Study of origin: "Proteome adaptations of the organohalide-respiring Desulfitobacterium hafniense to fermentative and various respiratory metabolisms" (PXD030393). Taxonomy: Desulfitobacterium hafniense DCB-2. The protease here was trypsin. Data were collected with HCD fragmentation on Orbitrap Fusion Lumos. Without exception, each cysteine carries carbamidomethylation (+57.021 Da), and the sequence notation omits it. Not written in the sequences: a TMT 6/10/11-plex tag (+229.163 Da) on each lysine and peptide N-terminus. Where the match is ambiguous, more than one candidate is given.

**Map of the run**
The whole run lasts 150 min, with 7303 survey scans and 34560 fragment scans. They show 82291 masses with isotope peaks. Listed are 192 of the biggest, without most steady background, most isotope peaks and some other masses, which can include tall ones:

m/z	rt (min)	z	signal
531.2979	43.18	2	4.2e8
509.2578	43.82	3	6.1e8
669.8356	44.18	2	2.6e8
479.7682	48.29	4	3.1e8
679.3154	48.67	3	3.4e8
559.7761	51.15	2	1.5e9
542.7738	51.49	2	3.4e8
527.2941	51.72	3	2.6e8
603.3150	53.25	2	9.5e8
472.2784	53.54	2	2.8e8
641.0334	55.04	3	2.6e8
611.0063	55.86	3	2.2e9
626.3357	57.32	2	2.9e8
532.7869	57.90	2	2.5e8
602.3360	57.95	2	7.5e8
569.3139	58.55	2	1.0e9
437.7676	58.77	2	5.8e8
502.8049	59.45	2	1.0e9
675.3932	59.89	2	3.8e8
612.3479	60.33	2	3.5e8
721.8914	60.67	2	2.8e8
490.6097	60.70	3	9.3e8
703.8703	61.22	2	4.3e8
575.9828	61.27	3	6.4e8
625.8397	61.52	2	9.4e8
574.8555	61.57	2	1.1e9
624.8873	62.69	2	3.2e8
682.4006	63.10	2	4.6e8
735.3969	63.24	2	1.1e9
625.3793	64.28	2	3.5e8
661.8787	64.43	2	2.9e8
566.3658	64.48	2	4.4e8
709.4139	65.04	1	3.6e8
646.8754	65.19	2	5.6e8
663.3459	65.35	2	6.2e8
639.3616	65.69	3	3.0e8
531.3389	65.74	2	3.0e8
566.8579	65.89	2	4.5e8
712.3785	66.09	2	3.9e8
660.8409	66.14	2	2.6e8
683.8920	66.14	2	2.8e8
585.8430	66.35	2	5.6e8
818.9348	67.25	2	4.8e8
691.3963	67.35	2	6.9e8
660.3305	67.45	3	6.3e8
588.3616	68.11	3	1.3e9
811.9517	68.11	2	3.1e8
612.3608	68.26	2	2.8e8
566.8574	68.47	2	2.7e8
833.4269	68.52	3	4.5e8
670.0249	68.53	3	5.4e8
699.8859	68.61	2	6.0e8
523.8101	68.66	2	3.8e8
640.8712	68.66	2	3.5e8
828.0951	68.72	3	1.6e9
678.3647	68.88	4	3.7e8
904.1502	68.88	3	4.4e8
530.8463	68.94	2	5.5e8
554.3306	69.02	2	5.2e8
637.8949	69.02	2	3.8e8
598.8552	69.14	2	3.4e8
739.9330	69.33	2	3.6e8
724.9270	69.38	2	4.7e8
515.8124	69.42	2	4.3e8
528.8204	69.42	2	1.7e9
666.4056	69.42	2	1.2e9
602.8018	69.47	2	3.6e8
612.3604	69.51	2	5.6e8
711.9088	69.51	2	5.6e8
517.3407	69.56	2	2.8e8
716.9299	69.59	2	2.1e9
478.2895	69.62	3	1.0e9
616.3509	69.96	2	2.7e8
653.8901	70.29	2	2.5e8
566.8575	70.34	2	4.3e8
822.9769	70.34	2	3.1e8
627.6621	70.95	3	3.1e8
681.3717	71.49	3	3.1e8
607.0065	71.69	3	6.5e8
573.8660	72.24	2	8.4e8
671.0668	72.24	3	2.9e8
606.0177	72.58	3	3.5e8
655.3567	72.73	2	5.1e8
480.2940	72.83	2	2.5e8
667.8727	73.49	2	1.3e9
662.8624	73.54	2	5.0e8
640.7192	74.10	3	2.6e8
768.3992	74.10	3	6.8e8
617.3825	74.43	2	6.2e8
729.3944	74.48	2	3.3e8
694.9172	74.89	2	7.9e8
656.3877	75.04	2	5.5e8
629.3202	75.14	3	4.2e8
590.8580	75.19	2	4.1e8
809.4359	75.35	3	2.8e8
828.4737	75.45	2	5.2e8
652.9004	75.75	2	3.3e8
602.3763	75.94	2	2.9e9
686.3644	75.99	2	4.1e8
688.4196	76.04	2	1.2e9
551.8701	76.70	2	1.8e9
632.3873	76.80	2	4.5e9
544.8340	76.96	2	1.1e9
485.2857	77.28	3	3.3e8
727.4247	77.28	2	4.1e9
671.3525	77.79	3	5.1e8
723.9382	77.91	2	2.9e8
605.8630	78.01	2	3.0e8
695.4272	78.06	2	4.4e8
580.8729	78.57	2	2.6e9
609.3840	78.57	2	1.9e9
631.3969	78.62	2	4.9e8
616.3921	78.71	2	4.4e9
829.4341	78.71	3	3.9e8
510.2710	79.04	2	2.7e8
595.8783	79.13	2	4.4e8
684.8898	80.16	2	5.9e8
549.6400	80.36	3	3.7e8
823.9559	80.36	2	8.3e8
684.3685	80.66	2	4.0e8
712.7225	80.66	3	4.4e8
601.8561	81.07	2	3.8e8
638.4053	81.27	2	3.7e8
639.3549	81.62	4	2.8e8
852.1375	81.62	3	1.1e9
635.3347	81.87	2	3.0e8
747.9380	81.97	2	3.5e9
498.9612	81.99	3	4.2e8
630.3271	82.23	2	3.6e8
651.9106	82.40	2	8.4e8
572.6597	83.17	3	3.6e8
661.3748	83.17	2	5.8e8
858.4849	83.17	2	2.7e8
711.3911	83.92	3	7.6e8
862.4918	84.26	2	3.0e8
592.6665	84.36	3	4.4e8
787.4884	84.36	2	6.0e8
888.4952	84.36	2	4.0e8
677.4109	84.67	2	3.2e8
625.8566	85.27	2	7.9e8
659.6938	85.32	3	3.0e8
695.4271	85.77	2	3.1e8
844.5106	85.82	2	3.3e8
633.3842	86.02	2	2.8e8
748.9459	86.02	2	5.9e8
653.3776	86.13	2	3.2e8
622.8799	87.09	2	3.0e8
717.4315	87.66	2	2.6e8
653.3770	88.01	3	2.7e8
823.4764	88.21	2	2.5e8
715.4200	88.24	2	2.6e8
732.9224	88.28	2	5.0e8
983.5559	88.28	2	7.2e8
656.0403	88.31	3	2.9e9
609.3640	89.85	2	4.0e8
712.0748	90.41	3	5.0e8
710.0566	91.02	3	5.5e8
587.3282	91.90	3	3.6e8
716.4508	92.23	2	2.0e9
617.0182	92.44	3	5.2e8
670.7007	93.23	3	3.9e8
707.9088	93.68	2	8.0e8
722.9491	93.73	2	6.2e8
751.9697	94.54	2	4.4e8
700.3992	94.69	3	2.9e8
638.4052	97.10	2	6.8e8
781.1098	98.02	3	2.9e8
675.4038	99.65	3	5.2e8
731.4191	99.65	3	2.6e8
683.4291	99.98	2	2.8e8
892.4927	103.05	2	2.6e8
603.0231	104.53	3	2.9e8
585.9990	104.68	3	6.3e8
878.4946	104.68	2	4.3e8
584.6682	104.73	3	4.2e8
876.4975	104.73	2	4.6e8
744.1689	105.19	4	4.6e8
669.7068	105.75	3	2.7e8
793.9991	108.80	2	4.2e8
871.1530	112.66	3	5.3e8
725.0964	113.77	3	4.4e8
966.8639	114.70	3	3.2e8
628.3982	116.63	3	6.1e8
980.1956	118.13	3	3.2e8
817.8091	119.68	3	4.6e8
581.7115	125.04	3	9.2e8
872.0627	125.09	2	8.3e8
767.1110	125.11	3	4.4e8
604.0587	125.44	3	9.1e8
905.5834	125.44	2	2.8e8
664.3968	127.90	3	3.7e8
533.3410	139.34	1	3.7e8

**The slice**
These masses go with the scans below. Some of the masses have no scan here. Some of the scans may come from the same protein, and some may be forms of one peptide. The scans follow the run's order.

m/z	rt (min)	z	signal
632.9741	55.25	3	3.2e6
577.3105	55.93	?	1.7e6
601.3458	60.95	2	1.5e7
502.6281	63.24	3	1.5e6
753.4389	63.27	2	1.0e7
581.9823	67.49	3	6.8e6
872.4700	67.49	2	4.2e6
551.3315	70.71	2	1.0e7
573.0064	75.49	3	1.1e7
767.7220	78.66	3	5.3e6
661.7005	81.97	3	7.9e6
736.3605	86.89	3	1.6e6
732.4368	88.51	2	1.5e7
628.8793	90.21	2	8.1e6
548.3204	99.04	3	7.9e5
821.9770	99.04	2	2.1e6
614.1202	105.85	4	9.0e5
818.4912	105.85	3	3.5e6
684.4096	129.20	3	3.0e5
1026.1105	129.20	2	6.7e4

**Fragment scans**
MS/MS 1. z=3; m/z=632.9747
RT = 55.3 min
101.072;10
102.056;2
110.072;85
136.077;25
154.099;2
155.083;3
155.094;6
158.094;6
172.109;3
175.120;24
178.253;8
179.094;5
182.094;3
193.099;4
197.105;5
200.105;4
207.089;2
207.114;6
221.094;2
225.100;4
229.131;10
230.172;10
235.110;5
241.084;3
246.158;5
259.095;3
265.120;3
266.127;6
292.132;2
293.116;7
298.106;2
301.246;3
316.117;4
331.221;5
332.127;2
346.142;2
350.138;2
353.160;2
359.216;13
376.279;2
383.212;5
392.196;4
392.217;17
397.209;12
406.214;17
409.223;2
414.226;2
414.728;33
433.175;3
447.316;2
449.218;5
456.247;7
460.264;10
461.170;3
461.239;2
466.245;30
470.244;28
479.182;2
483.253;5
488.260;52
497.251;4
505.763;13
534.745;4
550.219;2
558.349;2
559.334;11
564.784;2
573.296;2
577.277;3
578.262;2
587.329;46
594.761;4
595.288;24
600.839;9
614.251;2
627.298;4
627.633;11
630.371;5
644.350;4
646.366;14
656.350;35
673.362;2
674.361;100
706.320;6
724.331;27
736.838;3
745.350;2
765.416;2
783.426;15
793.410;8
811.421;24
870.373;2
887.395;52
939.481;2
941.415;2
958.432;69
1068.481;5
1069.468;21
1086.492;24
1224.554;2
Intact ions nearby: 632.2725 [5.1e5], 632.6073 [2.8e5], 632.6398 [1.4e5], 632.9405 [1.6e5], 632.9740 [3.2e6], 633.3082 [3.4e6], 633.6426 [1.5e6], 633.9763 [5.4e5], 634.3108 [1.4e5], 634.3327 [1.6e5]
Marked peaks:
b4: 674.361
imm. H: 110.072
y8: 958.432
b2: 488.260
y7: 887.395
b3: 587.329
b4-H2O: 656.350
y4: 466.245
b6++: 470.244
y6: 724.331
imm. Y: 136.077
y5: 595.288
y1: 175.120
b5: 811.421
y9: 1086.492
y9-NH3: 1069.468
b5++: 406.214
a5: 783.426
a4: 646.366
b7++: 505.763
b1: 359.216
b5-H2O++: 397.209
a3: 559.334
a2: 460.264
y2-NH3: 229.131
whole tag: 230.172
imm. Q: 101.072
b5-H2O: 793.410
int YE: 293.116
y1-NH3: 158.094
int HQ: 266.127
y6-H2O: 706.320
int AY-CO: 207.114
int SH-CO: 197.105
y9-H2O: 1068.481
int AY: 235.110
y4-NH3: 449.218
y2: 246.158
a1: 331.221
prec-NH3+++: 627.298
y9-H2O++: 534.745
int SH: 225.100
y3-NH3: 392.196
int QA: 200.105
int EEG: 316.117
b7-NH3++: 497.251
int GY-CO: 193.099
y5-H2O: 577.277
int YE-CO: 265.120
int EE-H2O: 241.084
int QA-CO: 172.109
int EE: 259.095
int EGY-H2O: 332.127
y3: 409.223
y7-NH3: 870.373
int YEEG: 479.182
int SH-H2O: 207.089
int EEG-H2O: 298.106
y5-NH3: 578.262
int SHQ: 353.160
b6: 939.481
b6-H2O++: 461.239
int GY: 221.094
y8-NH3: 941.415
int EGY: 350.138
int GYA: 292.132
imm. E: 102.056
Candidates, best first:
1) EEVSHQAYEEGYAR (confidence 0.99)
Source protein: Flagellar assembly protein FliH (Dhaf_4148, B8FTR4)

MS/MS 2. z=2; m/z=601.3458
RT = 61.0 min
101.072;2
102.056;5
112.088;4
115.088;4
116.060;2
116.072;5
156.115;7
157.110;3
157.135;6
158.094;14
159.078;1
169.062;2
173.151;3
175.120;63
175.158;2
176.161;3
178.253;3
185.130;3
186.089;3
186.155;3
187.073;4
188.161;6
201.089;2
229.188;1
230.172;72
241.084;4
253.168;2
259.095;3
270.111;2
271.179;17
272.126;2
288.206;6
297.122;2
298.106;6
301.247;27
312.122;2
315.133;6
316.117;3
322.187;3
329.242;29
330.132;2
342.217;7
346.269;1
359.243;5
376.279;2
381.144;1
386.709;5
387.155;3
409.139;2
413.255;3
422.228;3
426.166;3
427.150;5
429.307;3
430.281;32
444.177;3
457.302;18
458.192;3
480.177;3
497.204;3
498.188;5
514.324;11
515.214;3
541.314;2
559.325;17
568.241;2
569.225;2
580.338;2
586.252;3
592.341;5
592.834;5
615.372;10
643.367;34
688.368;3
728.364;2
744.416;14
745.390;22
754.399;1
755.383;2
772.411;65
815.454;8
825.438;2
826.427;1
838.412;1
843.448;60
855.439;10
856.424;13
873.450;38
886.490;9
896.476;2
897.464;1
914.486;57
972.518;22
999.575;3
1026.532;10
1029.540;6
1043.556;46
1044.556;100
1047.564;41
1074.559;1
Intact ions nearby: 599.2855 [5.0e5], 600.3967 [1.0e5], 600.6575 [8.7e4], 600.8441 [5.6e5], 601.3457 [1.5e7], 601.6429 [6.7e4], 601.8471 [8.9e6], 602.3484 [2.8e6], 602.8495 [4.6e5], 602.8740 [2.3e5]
Marked peaks:
whole tag: 230.172
b5: 772.411
y1: 175.120
b6: 843.448
b7: 914.486
y8: 873.450
b4: 643.367
y4: 430.281
b1: 329.242
a1: 301.247
y7: 745.390
b2: 457.302
y5: 559.325
y2-NH3: 271.179
a5: 744.416
y1-NH3: 158.094
y8-NH3: 856.424
b3: 514.324
a4: 615.372
y8-H2O: 855.439
a7: 886.490
a6: 815.454
y3-NH3: 342.217
y2: 288.206
int GEE-H2O: 298.106
int QGE: 315.133
int AL-CO: 157.135
y3: 359.243
imm. E: 102.056
prec-NH3++: 592.834
prec-H2O++: 592.341
int GE: 187.073
imm. R-NH3: 112.088
int EE-H2O: 241.084
int QGEE: 444.177
int GEE: 316.117
int AL: 185.130
int GEEA: 387.155
y6: 688.368
y4-NH3: 413.255
a2: 429.307
y1-H2O: 157.110
int EE: 259.095
int QG: 186.089
int EA: 201.089
int EAA: 272.126
b6-H2O: 825.438
y5-H2O: 541.314
b7-H2O: 896.476
int QGE-H2O: 297.122
int EEA: 330.132
y7-NH3: 728.364
int EEA-H2O: 312.122
int GE-H2O: 169.062
b5-NH3: 755.383
imm. Q: 101.072
b7-NH3: 897.464
b6-NH3: 826.427
int GE-CO: 159.078
b5-H2O: 754.399
Candidates, best first:
1) VQGEEAALR (confidence 0.99)
Source protein: Flagellar assembly protein FliH (Dhaf_4148, B8FTR4)

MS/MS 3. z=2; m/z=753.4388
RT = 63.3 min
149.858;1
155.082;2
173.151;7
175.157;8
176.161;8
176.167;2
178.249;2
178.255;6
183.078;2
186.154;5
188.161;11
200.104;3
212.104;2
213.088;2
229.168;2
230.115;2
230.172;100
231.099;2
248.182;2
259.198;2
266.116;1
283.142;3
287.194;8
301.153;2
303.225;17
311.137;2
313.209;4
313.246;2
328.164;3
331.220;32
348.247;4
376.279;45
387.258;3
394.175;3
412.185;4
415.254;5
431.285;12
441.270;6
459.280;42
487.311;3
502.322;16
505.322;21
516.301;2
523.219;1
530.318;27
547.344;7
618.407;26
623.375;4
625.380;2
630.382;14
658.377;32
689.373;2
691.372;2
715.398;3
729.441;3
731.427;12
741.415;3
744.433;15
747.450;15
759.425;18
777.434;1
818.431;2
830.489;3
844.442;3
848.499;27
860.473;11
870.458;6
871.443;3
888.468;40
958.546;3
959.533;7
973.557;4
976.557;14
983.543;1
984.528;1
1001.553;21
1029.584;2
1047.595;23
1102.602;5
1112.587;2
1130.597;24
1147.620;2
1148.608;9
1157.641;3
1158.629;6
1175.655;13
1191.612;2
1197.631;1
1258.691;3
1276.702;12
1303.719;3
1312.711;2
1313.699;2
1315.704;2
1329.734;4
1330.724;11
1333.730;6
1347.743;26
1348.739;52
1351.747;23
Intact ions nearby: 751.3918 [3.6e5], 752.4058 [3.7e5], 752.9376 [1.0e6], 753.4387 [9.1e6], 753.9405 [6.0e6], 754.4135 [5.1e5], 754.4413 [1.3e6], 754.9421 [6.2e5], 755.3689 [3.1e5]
Marked peaks:
whole tag: 230.172
y1: 376.279
b2: 459.280
b6: 888.468
b4: 658.377
b1: 331.220
b3: 530.318
y5: 848.499
y3: 618.407
b8: 1130.597
y7: 1047.595
b7: 1001.553
y2: 505.322
b5: 759.425
a1: 303.225
a3: 502.322
y4: 747.450
prec-H2O++: 744.433
y6: 976.557
a4: 630.382
y8: 1175.655
a2: 431.285
a5: 731.427
a6: 860.473
y6-NH3: 959.533
y8-NH3: 1158.629
b6-H2O: 870.458
b2-H2O: 441.270
a8: 1102.602
a7: 973.557
y8-H2O: 1157.641
b5-H2O: 741.415
int QAQ: 328.164
b6-NH3: 871.443
y6-H2O: 958.546
int QA: 200.104
y5-H2O: 830.489
y4-H2O: 729.441
y2-H2O: 487.311
int AQT-H2O: 283.142
int QT: 230.115
y7-H2O: 1029.584
int TE: 231.099
int TE-H2O: 213.088
b8-H2O: 1112.587
int AQT: 301.153
int QT-H2O: 212.104
b7-NH3: 984.528
b7-H2O: 983.543
Candidates, best first:
1) TQAQTELEK (confidence 0.99)
Source protein: Flagellar assembly protein FliH (Dhaf_4148, B8FTR4)

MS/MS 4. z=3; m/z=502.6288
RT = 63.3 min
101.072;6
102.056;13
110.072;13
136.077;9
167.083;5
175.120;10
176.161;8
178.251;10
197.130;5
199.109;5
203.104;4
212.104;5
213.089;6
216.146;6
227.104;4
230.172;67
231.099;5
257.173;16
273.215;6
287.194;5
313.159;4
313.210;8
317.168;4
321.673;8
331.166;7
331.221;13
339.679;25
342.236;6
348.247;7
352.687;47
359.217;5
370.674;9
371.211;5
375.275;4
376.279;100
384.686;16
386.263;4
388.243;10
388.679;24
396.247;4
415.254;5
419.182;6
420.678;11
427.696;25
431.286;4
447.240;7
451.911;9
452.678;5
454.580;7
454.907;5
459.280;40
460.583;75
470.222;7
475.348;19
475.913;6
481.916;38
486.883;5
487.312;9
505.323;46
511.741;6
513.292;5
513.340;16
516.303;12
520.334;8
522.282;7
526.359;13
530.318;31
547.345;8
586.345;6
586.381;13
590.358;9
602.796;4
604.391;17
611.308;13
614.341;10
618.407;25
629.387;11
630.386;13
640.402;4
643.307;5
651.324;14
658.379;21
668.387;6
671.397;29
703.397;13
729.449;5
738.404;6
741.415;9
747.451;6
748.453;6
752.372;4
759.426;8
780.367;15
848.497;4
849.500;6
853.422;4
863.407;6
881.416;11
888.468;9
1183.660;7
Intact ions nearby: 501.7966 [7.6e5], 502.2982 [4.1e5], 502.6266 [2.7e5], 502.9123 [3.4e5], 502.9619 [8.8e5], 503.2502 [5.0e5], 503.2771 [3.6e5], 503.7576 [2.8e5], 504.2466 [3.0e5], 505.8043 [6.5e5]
Same neutral mass as scan 3, at another charge and at about the same time. Recurring here: scan 3's b4, b5, b6, y1, y2, y3, y4 and y5.
Marked peaks:
y1: 376.279
whole tag: 230.172
y2: 505.323
b2: 459.280
b3: 530.318
y3: 618.407
b4: 658.379
imm. E: 102.056
a4: 630.386
b1: 331.221
b6: 888.468
y2-H2O: 487.312
b5-H2O: 741.415
b5: 759.426
imm. Q: 101.072
y4: 747.451
b3-NH3: 513.292
y5: 848.497
a2: 431.286
Candidates, best first:
1) TQAQTELEK (confidence 0.99)
Source protein: Flagellar assembly protein FliH (Dhaf_4148, B8FTR4)

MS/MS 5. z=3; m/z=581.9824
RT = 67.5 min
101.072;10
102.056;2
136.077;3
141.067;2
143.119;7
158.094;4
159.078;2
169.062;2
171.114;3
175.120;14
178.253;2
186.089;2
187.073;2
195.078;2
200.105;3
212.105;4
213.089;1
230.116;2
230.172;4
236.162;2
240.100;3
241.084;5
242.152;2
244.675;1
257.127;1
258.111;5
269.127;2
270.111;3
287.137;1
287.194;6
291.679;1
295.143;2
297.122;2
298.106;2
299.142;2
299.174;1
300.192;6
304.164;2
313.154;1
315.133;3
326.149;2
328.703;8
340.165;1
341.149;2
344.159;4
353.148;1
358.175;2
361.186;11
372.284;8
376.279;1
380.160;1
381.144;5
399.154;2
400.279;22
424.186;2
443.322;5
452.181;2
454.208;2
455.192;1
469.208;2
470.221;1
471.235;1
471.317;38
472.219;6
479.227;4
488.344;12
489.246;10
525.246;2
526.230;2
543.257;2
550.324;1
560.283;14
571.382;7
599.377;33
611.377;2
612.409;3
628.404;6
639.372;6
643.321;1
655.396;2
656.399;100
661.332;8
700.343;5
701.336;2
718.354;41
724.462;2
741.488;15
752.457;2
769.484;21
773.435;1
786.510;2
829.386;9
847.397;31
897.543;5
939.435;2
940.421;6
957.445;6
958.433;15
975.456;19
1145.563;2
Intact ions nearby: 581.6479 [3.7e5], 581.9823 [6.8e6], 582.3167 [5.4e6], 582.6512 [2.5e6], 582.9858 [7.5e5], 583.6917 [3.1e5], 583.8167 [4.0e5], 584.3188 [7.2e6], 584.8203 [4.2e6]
Marked peaks:
b5: 656.399
y7: 718.354
b3: 471.317
b4: 599.377
y8: 847.397
b2: 400.279
b6: 769.484
y9: 975.456
y9-NH3: 958.433
a6: 741.488
y1: 175.120
y5: 560.283
y3: 361.186
y4: 489.246
imm. Q: 101.072
y8-H2O: 829.386
y6: 661.332
a2: 372.284
a4: 571.382
int GL-CO: 143.119
b5-NH3: 639.372
a5: 628.404
y9-H2O: 957.445
y4-NH3: 472.219
b1: 287.194
y7-H2O: 700.343
a3: 443.322
int QE: 258.111
b7: 897.543
whole tag: 230.172
y9-H2O++: 479.227
int GTA-H2O: 212.105
y1-NH3: 158.094
y3-NH3: 344.159
int QE-H2O: 240.100
int AQ: 200.105
int QEG: 315.133
int GL: 171.114
int GTA: 230.116
int GT: 159.078
y5-NH3: 543.257
int EG: 187.073
int EG-H2O: 169.062
int GTAQ: 358.175
int GT-H2O: 141.067
int LQ: 242.152
b6-NH3: 752.457
int QG: 186.089
int QEG-H2O: 297.122
y11: 1145.563
imm. E: 102.056
y2: 304.164
y4-H2O: 471.235
int QGL: 299.174
y6-H2O: 643.321
y2-NH3: 287.137
int AQG: 257.127
Candidates, best first:
1) GLAQGLQEGTAQGER (confidence 0.99)
Source protein: Flagellar assembly protein FliH (Dhaf_4148, B8FTR4)

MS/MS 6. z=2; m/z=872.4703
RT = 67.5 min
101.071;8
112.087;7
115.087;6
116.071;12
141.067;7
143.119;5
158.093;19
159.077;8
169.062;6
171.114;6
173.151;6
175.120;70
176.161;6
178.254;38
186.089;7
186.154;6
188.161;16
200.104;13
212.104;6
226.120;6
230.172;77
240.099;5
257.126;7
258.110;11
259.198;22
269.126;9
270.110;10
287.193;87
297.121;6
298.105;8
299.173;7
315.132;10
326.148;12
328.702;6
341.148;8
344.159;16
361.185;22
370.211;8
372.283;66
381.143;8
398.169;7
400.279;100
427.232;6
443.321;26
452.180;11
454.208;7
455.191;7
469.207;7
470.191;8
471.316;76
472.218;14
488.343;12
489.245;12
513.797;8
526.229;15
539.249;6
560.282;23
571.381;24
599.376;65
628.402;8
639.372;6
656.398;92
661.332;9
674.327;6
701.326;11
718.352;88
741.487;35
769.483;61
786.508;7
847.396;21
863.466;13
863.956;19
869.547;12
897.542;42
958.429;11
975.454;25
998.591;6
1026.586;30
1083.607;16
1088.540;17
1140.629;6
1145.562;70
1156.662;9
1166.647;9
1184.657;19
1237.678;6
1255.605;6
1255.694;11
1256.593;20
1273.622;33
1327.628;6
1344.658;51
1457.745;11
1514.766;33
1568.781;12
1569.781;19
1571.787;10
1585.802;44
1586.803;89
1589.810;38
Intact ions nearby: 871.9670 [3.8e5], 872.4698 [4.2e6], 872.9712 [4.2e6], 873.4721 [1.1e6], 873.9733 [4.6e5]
The same neutral mass as scan 5, in a different charge state and at about the same time. Shared peaks include that scan's y3, y4, y5, y6, y7, y8, y9 and y11.
Marked peaks:
b2: 400.279
b5: 656.398
y7: 718.352
b1: 287.193
whole tag: 230.172
b3: 471.316
y1: 175.120
y11: 1145.562
a2: 372.283
b4: 599.376
b6: 769.483
y13: 1344.658
b7: 897.542
a6: 741.487
y12: 1273.622
b8: 1026.586
a3: 443.321
y9: 975.454
a4: 571.381
y5: 560.282
y3: 361.185
a1: 259.198
y8: 847.396
y12-NH3: 1256.593
b10: 1184.657
y1-NH3: 158.093
prec-NH3++: 863.956
y10: 1088.540
b9: 1083.607
y3-NH3: 344.159
y4-NH3: 472.218
int AQ: 200.104
prec-H2O++: 863.466
y4: 489.245
a7: 869.547
y14: 1457.745
y9-NH3: 958.429
y7-NH3: 701.326
b11: 1255.694
int QE: 258.110
int QEG: 315.132
b10-H2O: 1166.647
a10: 1156.662
y6: 661.332
a5: 628.402
imm. Q: 101.071
int GT: 159.077
int LAQG: 370.211
imm. R-NH3: 112.087
int QGL: 299.173
int AQG: 257.126
int QG: 186.089
int GT-H2O: 141.067
int QGLQ: 427.232
b5-NH3: 639.372
a8: 998.591
y12-H2O: 1255.605
int QEG-H2O: 297.121
y13-NH3: 1327.628
int GL: 171.114
b11-H2O: 1237.678
int GL-CO: 143.119
int QE-H2O: 240.099
Candidates, best first:
1) GLAQGLQEGTAQGER (confidence 0.99)
Source protein: Flagellar assembly protein FliH (Dhaf_4148, B8FTR4)

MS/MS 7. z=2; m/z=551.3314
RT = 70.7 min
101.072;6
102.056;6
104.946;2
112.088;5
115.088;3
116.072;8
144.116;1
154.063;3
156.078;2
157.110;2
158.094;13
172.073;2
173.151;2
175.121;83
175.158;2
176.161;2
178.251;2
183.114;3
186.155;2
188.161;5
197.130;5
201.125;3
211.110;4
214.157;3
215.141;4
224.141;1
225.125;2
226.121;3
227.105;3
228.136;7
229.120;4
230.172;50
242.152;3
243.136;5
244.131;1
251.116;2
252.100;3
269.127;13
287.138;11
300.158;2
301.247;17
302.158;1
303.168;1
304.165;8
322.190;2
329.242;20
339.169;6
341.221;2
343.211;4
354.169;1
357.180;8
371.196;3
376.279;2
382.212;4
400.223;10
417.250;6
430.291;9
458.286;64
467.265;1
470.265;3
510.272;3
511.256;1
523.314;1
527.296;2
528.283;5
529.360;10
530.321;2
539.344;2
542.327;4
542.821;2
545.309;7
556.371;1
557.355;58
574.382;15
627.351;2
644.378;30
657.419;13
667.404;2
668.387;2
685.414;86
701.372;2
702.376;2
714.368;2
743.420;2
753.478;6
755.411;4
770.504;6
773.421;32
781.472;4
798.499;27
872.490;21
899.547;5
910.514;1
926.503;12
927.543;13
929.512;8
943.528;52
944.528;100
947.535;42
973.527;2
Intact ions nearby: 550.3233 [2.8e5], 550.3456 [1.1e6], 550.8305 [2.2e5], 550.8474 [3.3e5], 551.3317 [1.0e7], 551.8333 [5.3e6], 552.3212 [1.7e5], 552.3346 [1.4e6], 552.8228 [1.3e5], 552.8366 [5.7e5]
Marked peaks:
b4: 685.414
y1: 175.121
b2: 458.286
b3: 557.355
whole tag: 230.172
y6: 773.421
y5: 644.378
b5: 798.499
b1: 329.242
a1: 301.247
a4: 657.419
y1-NH3: 158.094
b6: 927.543
y2-NH3: 287.138
a3: 529.360
y3-NH3: 400.223
a2: 430.291
int EVQ: 357.180
y2: 304.165
y4: 545.309
int VQ: 228.136
imm. Q: 101.072
imm. E: 102.056
int EVQ-H2O: 339.169
a5: 770.504
y3: 417.250
y4-NH3: 528.283
a6: 899.547
int LE: 243.136
imm. R-NH3: 112.088
b5-NH3: 781.472
int EV: 229.120
prec-H2O++: 542.327
y6-H2O: 755.411
int LE-CO: 215.141
int EV-H2O: 211.110
int EV-CO: 201.125
int EVQL: 470.265
int QLE: 371.196
int QL: 242.152
int QL-CO: 214.157
y1-H2O: 157.110
int VQL: 341.221
int LE-H2O: 225.125
b4-NH3: 668.387
y4-H2O: 527.296
b4-H2O: 667.404
prec-NH3++: 542.821
y5-NH3: 627.351
b3-H2O: 539.344
b6-NH3: 910.514
Candidates, best first:
1) VEVQLER (confidence 0.99)
Source protein: Flagellar assembly protein FliH (Dhaf_4148, B8FTR4)

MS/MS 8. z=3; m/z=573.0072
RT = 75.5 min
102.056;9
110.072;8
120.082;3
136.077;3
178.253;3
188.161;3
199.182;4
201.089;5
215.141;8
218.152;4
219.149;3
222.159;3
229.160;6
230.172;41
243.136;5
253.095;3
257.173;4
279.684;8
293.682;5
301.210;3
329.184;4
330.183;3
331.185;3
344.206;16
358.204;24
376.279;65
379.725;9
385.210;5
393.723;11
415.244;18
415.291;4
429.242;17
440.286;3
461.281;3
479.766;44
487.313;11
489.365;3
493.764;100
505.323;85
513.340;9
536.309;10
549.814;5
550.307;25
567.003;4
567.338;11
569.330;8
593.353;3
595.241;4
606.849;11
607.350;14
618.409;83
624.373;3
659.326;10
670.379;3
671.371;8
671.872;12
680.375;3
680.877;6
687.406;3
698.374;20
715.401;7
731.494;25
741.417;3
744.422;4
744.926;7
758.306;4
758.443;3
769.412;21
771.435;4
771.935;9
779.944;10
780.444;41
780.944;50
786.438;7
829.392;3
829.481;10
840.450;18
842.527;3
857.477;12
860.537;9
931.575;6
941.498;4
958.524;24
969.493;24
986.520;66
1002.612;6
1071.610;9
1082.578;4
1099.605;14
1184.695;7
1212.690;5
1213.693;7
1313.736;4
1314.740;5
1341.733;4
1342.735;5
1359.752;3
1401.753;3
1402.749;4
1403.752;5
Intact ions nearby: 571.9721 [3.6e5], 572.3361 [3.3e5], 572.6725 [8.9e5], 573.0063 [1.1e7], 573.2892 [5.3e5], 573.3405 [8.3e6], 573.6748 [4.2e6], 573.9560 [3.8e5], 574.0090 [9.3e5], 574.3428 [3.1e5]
Marked peaks:
b7++: 493.764
y2: 505.323
y3: 618.409
b7: 986.520
y1: 376.279
whole tag: 230.172
b8++: 550.307
y4: 731.494
a7: 958.524
b7-NH3: 969.493
b4++: 358.204
b5-NH3: 769.412
b4-NH3: 698.374
b6-NH3: 840.450
b6++: 429.242
b8: 1099.605
b9++ M+1: 607.350
b6: 857.477
b10++ M+1: 671.872
b5++: 393.723
b9++: 606.849
y2-H2O: 487.313
a6: 829.481
imm. E: 102.056
a8: 1071.610
y5: 860.537
b3-NH3: 569.330
int EI-CO: 215.141
b10++: 671.371
b4: 715.401
a9: 1184.695
b5: 786.438
b9 M+1: 1213.693
y6: 931.575
y7: 1002.612
b2++: 229.160
b10 M+1: 1342.735
b9: 1212.690
b3++: 293.682
b5-NH3++: 385.210
int EA: 201.089
a10 M+1: 1314.740
int EI: 243.136
a10: 1313.736
b8-NH3: 1082.578
b10: 1341.733
prec-H2O+++: 567.003
b2-NH3: 440.286
y5-H2O: 842.527
b1: 301.210
a4: 687.406
a5: 758.443
Candidates, best first:
1) AREEAAEILEK (confidence 0.99)
Source protein: Flagellar assembly protein FliH (Dhaf_4148, B8FTR4)

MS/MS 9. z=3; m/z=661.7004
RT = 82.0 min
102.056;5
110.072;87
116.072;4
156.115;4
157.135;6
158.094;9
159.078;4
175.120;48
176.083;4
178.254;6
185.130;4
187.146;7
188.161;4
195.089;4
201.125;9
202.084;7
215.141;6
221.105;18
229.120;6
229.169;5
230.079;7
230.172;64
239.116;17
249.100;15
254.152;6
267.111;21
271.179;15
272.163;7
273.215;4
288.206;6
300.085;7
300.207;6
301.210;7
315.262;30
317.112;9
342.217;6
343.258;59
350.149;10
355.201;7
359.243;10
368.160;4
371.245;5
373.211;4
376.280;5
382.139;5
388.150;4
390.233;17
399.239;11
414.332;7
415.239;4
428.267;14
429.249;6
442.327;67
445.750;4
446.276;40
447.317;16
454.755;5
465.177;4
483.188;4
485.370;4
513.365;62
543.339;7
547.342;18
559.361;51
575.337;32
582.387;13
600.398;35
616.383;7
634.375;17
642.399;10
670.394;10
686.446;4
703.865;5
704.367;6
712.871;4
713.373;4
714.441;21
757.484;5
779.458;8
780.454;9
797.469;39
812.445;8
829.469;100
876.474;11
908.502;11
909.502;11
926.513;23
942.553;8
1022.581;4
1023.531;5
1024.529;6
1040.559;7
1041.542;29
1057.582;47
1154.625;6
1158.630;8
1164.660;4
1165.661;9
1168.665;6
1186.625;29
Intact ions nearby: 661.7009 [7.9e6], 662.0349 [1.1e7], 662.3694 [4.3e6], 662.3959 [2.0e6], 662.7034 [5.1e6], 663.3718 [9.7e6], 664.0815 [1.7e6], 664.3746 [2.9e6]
Marked peaks:
b6: 829.469
imm. H: 110.072
b2: 442.327
whole tag: 230.172
b3: 513.365
b1: 343.258
y5: 559.361
y1: 175.120
b8: 1057.582
y4: 446.276
y7: 797.469
b4: 600.398
a1: 315.262
y9: 1041.542
b9: 1186.625
y8: 926.513
int EH: 267.111
b5: 714.441
int HT-H2O: 221.105
y7-H2O++: 390.233
int HT: 239.116
y2-NH3: 271.179
int EH-H2O: 249.100
y4-H2O: 428.267
b4-H2O: 582.387
y8-H2O M+1: 909.502
y7++: 399.239
y8-H2O: 908.502
y3: 359.243
y6-H2O: 642.399
int EHT-H2O: 350.149
int SND: 317.112
y1-NH3: 158.094
int IS: 201.125
b7: 942.553
y7-H2O: 779.458
b6-NH3: 812.445
a9: 1158.630
int TI-CO: 187.146
a2: 414.332
int ND: 230.079
b8-NH3: 1040.559
int SN: 202.084
int ISA: 272.163
int ISA-H2O: 254.152
int AI-CO: 157.135
y10: 1154.625
int DL: 229.120
y2: 288.206
y4-NH3: 429.249
b11-H2O++ M+1: 704.367
int TI: 215.141
y9-H2O M+1: 1024.529
y3-NH3: 342.217
int DEH: 382.139
b11-H2O++: 703.865
y8-H2O++: 454.755
imm. E: 102.056
y9-H2O: 1023.531
int DEHT: 483.188
a3: 485.370
int TISA: 373.211
b11++ M+1: 713.373
int AI: 185.130
int AS: 159.078
int EHT: 368.160
a5: 686.446
b11++: 712.871
int ASND: 388.150
Candidates, best first:
1) IVASNDLDEHTISAIR (confidence 0.99)
Source protein: Nicotinate phosphoribosyltransferase (Dhaf_0797, B8FWX4)

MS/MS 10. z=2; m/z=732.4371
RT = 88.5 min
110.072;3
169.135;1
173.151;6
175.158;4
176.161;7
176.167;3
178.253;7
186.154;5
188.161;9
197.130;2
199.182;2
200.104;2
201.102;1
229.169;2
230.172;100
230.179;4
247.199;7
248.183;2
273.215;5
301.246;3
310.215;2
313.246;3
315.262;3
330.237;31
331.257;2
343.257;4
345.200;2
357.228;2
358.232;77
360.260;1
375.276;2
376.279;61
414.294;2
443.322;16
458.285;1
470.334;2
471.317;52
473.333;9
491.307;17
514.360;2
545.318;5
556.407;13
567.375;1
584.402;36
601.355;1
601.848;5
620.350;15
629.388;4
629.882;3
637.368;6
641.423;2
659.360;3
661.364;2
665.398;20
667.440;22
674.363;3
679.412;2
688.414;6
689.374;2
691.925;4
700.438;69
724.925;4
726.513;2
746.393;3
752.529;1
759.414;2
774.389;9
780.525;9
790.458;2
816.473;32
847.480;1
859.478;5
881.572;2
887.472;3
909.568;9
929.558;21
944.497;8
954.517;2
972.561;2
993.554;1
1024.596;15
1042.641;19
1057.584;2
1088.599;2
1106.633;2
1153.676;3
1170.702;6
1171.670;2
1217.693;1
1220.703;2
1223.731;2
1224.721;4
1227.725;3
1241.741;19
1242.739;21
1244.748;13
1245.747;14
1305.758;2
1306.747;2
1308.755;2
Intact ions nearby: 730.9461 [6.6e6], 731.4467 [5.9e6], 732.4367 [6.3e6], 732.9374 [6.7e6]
Marked peaks:
whole tag: 230.172
b1: 358.232
prec-CH4SO++: 700.438
y1: 376.279
b2: 471.317
b3: 584.402
y5-CH4SO: 816.473
a1: 330.237
b4-CH4SO: 667.440
y6-CH4SO: 929.558
y7-CH4SO: 1042.641
y2: 491.307
a2: 443.322
b7-CH4SO: 1024.596
y3: 620.350
a3: 556.407
b5-CH4SO: 780.525
b6-CH4SO: 909.568
b7: 1088.599
y7: 1106.633
y6: 993.554
b3-NH3: 567.375
Candidates, best first:
1) QLLM[Oxidation]LEDK (confidence 0.99)
Source protein: Uncharacterized protein (Dhaf_1263, B8G1A5)

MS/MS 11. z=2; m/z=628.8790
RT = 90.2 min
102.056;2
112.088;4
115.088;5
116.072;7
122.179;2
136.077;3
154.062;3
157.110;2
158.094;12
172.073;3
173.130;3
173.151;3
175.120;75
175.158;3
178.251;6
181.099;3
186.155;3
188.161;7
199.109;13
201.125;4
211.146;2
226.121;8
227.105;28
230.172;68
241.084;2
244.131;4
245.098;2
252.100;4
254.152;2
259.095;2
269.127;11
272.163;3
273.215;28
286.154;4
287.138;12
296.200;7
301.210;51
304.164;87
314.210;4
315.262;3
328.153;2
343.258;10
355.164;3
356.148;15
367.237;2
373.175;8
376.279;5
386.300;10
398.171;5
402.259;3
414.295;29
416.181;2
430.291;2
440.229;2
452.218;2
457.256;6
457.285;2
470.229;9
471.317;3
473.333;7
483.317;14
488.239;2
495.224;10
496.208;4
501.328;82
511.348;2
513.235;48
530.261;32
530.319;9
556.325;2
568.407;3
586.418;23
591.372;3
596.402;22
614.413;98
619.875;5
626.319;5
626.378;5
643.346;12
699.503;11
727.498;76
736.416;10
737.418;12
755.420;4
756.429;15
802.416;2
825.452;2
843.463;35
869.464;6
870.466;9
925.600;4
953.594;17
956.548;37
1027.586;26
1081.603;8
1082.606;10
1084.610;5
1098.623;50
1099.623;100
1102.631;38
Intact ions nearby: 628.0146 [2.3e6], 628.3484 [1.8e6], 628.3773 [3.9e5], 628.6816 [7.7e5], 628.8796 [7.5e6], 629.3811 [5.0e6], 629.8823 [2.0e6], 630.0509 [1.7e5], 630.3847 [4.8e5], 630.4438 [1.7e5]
Marked peaks:
b4: 614.413
y2: 304.164
b3: 501.328
b5: 727.498
y1: 175.120
whole tag: 230.172
b1: 301.210
y4-NH3: 513.235
y8: 956.548
y7: 843.463
y4: 530.261
b2: 414.295
a1: 273.215
int PE: 227.105
a4: 586.418
b4-H2O: 596.402
b7: 953.594
int PEE: 356.148
y6: 756.429
b3-H2O: 483.317
int PE-CO: 199.109
y2-NH3: 287.138
y1-NH3: 158.094
y5: 643.346
a5: 699.503
a2: 386.300
a3: 473.333
int LSL-H2O: 296.200
prec-H2O++: 619.875
y5-NH3: 626.319
y2-H2O: 286.154
int LS: 201.125
imm. R-NH3: 112.088
int LSL: 314.210
a7: 925.600
int LS-CO: 173.130
imm. E: 102.056
int EE: 259.095
y3-NH3: 416.181
int LP: 211.146
int EE-H2O: 241.084
y7-H2O: 825.452
y1-H2O: 157.110
Candidates, best first:
1) ALSLLPEER (confidence 0.99)
Source protein: Flagellar assembly protein FliH (Dhaf_4148, B8FTR4)

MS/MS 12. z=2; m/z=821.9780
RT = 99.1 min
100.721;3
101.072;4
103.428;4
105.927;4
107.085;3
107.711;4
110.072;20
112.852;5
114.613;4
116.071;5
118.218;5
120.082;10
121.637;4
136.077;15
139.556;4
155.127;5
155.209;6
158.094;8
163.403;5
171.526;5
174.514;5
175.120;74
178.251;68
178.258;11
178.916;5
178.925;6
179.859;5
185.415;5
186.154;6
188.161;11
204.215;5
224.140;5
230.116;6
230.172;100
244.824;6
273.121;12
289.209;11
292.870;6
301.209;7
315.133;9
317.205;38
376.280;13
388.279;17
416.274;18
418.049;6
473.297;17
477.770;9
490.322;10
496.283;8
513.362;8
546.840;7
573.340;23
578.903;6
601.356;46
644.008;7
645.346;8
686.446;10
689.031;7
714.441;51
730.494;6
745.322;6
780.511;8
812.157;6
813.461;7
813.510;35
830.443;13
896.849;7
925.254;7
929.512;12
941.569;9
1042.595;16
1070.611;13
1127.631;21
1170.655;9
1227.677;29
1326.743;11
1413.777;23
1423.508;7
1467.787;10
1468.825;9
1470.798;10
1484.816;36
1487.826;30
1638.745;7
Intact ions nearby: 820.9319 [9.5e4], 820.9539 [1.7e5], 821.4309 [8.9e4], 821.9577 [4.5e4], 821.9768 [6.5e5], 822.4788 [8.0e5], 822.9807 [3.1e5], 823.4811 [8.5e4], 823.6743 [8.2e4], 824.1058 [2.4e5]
Marked peaks:
whole tag: 230.172
y1: 175.120
b5: 714.441
b4: 601.356
b1: 317.205
b6: 813.510
y11: 1227.677
y5: 573.340
b9: 1127.631
b2: 416.274
b3: 473.297
a2: 388.279
y9: 1042.595
y7: 830.443
b8: 1070.611
y8: 929.512
y2-NH3: 273.121
y12: 1326.743
a1: 289.209
a5: 686.446
int QEG: 315.133
b12: 1468.825
b7: 941.569
y10: 1170.655
y1-NH3: 158.094
prec-NH3++: 813.461
imm. Q: 101.072
Candidates, best first:
1) SVGQLVQEGLLDR (confidence 0.99)
Source protein: Transcriptional regulator, GntR family (Dhaf_2626, B8FVE3)

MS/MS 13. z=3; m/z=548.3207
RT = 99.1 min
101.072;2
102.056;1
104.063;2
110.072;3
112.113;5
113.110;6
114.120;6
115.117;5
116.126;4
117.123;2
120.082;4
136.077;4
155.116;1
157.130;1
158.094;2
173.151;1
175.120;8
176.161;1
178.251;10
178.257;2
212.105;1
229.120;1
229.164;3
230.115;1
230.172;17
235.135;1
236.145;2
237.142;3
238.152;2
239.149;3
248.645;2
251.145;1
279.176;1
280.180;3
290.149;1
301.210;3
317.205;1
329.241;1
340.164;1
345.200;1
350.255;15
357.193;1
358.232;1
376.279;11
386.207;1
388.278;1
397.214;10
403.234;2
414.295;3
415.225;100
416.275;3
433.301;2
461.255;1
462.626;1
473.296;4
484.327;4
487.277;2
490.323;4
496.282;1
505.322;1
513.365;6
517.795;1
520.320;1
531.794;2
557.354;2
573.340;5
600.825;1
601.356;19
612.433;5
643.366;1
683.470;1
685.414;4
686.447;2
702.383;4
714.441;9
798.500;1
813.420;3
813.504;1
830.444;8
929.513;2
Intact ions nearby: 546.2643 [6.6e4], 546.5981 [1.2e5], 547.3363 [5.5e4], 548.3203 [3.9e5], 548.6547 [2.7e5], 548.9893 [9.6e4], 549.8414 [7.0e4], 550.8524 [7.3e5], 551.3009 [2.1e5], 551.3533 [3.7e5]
The same neutral mass as scan 12, in a different charge state and at about the same time. Shared peaks include scan 12's b3, b4, b5, b6, y1, y5, y7 and y8.
Marked peaks:
b4: 601.356
whole tag: 230.172
b5: 714.441
y1: 175.120
y7: 830.444
y5: 573.340
b3: 473.296
y6: 702.383
b2: 416.275
y7-NH3: 813.420
a5: 686.447
y8: 929.513
y3: 403.234
y1-NH3: 158.094
imm. Q: 101.072
y2: 290.149
b1: 317.205
imm. E: 102.056
b6: 813.504
a2: 388.278
y3-NH3: 386.207
Candidates, best first:
1) SVGQLVQEGLLDR (confidence 0.99)
Source protein: Transcriptional regulator, GntR family (Dhaf_2626, B8FVE3)

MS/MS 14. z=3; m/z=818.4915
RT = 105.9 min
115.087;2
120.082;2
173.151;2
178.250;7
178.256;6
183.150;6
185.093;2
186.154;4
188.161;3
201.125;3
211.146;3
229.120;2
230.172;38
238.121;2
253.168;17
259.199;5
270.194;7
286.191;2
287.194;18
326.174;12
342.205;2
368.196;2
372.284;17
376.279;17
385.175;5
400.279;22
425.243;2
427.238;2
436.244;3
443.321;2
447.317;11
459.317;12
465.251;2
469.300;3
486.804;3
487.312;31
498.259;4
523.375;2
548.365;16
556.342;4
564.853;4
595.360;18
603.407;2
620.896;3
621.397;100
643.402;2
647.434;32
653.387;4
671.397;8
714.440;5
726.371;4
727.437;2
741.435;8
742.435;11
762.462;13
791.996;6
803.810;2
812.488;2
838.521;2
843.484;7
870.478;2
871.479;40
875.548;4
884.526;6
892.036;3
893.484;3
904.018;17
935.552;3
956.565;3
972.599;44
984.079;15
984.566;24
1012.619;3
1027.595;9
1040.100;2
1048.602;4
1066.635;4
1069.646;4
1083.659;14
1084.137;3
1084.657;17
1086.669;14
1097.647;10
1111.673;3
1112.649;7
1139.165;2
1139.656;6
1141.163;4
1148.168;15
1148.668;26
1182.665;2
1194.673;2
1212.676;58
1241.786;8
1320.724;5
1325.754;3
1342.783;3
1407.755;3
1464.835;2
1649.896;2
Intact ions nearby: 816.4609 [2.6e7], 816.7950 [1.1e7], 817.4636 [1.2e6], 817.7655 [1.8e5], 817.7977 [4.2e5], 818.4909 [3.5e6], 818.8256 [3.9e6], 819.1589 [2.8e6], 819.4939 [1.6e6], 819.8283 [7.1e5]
Marked peaks:
y9++: 621.397
b10: 1212.676
y7: 972.599
b7: 871.479
whole tag: 230.172
y4: 647.434
b3: 487.312
b8: 984.566
b2: 400.279
b1: 287.194
b15++: 904.018
a2: 372.284
y1: 376.279
y3: 548.365
y16++: 984.079
y5: 762.462
a3: 459.317
int PID: 326.174
y2: 447.317
b6: 742.435
b9: 1097.647
y17++: 1027.595
b5: 671.397
y9: 1241.786
b12++: 741.435
int LR: 270.194
a7: 843.484
y12++: 791.996
int PI-CO: 183.150
int PSAE: 385.175
a1: 259.199
a6: 714.440
int PSAEL: 498.259
y8++: 564.853
y8-NH3++: 556.342
y6: 875.548
b5-H2O: 653.387
y7++: 486.804
b11: 1325.754
y18++: 1084.137
y8-NH3: 1111.673
int LS: 201.125
int PI: 211.146
b3-H2O: 469.300
y14++: 892.036
y15++: 935.552
a8: 956.565
int LID: 342.205
b12-NH3: 1464.835
prec-H2O+++: 812.488
a5: 643.402
int PIDV: 425.243
int ID: 229.120
int SP: 185.093
b10-H2O: 1194.673
Candidates, best first:
1) GLSPSAELIDLRPIDVTAK (confidence 0.99)
Source protein: Transcriptional regulator, GntR family (Dhaf_2626, B8FVE3)

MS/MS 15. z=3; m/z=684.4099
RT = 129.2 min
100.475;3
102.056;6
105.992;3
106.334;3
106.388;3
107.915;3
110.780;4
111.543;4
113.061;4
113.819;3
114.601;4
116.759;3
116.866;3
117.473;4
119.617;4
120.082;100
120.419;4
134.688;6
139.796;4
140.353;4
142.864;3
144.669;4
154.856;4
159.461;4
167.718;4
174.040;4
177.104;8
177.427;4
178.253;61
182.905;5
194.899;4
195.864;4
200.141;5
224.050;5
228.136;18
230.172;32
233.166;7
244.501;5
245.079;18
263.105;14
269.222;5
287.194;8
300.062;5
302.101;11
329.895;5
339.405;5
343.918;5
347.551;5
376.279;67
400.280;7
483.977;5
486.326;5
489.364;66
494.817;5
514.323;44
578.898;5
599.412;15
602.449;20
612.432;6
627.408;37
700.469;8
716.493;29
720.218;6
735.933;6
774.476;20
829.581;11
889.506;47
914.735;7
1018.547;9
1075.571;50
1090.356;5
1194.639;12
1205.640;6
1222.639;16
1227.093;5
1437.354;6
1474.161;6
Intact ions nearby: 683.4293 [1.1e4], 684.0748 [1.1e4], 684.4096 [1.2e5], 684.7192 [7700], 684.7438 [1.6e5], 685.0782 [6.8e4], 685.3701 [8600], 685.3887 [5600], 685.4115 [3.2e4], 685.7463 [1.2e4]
Marked peaks:
imm. F: 120.082
y1: 376.279
y2: 489.364
b8: 1075.571
b6: 889.506
b3: 514.323
b4: 627.408
whole tag: 230.172
y4: 716.493
b5: 774.476
y3: 602.449
int DE: 245.079
int LN: 228.136
b9: 1222.639
a4: 599.412
int FD: 263.105
a9: 1194.639
int DEG: 302.101
y5: 829.581
b7: 1018.547
b1: 287.194
b2: 400.280
imm. E: 102.056
int LN-CO: 200.141
a3: 486.326
Candidates, best first:
1) GLNIFDEGFLNLLK (confidence 0.99)
Source protein: Nicotinate phosphoribosyltransferase (Dhaf_0797, B8FWX4)

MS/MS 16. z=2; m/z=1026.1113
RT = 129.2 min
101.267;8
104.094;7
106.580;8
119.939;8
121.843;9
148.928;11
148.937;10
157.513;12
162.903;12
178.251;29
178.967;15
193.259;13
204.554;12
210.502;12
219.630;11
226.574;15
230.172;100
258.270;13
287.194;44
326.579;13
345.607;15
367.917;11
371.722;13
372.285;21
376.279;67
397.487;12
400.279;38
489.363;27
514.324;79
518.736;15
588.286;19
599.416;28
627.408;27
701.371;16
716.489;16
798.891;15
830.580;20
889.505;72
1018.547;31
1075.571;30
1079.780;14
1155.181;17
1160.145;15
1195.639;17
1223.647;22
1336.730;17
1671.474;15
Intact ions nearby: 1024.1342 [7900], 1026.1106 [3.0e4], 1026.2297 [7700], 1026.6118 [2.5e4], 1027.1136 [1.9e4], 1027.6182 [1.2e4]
Same neutral mass as scan 15, at another charge and at about the same time. Recurring here: scan 15's b3, b4, b6, b7, b8, y1, y2 and y4.
Marked peaks:
whole tag: 230.172
b3: 514.324
b6: 889.505
y1: 376.279
b1: 287.194
b2: 400.279
b7: 1018.547
b8: 1075.571
a4: 599.416
b4: 627.408
y2: 489.363
a2: 372.285
y4: 716.489
Candidates, best first:
1) GLNIFDEGFLNLLK (confidence 0.99)
Source protein: Nicotinate phosphoribosyltransferase (Dhaf_0797, B8FWX4)

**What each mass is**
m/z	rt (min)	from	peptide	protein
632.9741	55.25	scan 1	EEVSHQAYEEGYAR	Flagellar assembly protein FliH (B8FTR4)
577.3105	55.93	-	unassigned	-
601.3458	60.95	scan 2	VQGEEAALR	Flagellar assembly protein FliH (B8FTR4)
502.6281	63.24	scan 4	TQAQTELEK	Flagellar assembly protein FliH (B8FTR4)
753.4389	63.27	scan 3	TQAQTELEK	Flagellar assembly protein FliH (B8FTR4)
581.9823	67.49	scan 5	GLAQGLQEGTAQGER	Flagellar assembly protein FliH (B8FTR4)
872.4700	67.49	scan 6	GLAQGLQEGTAQGER	Flagellar assembly protein FliH (B8FTR4)
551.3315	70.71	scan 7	VEVQLER	Flagellar assembly protein FliH (B8FTR4)
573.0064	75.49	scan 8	AREEAAEILEK	Flagellar assembly protein FliH (B8FTR4)
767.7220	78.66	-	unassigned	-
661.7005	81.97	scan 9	IVASNDLDEHTISAIR	Nicotinate phosphoribosyltransferase (B8FWX4)
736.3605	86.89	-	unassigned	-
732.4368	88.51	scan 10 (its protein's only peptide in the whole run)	QLLM[Oxidation]LEDK	Uncharacterized protein (B8G1A5) (rests on one peptide)
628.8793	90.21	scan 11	ALSLLPEER	Flagellar assembly protein FliH (B8FTR4)
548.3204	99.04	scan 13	SVGQLVQEGLLDR	Transcriptional regulator, GntR family (B8FVE3)
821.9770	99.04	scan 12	SVGQLVQEGLLDR	Transcriptional regulator, GntR family (B8FVE3)
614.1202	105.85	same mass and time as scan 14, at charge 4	GLSPSAELIDLRPIDVTAK	Transcriptional regulator, GntR family (B8FVE3)
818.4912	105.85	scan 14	GLSPSAELIDLRPIDVTAK	Transcriptional regulator, GntR family (B8FVE3)
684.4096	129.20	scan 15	GLNIFDEGFLNLLK	Nicotinate phosphoribosyltransferase (B8FWX4)
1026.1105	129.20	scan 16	GLNIFDEGFLNLLK	Nicotinate phosphoribosyltransferase (B8FWX4)

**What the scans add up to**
- Scans 1, 2, 3, 4, 5, 6, 7, 8 and 11: 7 peptides of Flagellar assembly protein FliH (Dhaf_4148, B8FTR4). These scans cover residues 89-108, 111-119, 122-150, 210-218 and 268-274 of its 289 residues.
- Scans 9, 15 and 16: 2 peptides of Nicotinate phosphoribosyltransferase (Dhaf_0797, B8FWX4). These scans cover residues 72-85 and 285-300 of its 485 residues.
- Scans 12, 13 and 14: 2 peptides of Transcriptional regulator, GntR family (Dhaf_2626, B8FVE3). These scans cover residues 54-66 and 97-115 of its 256 residues.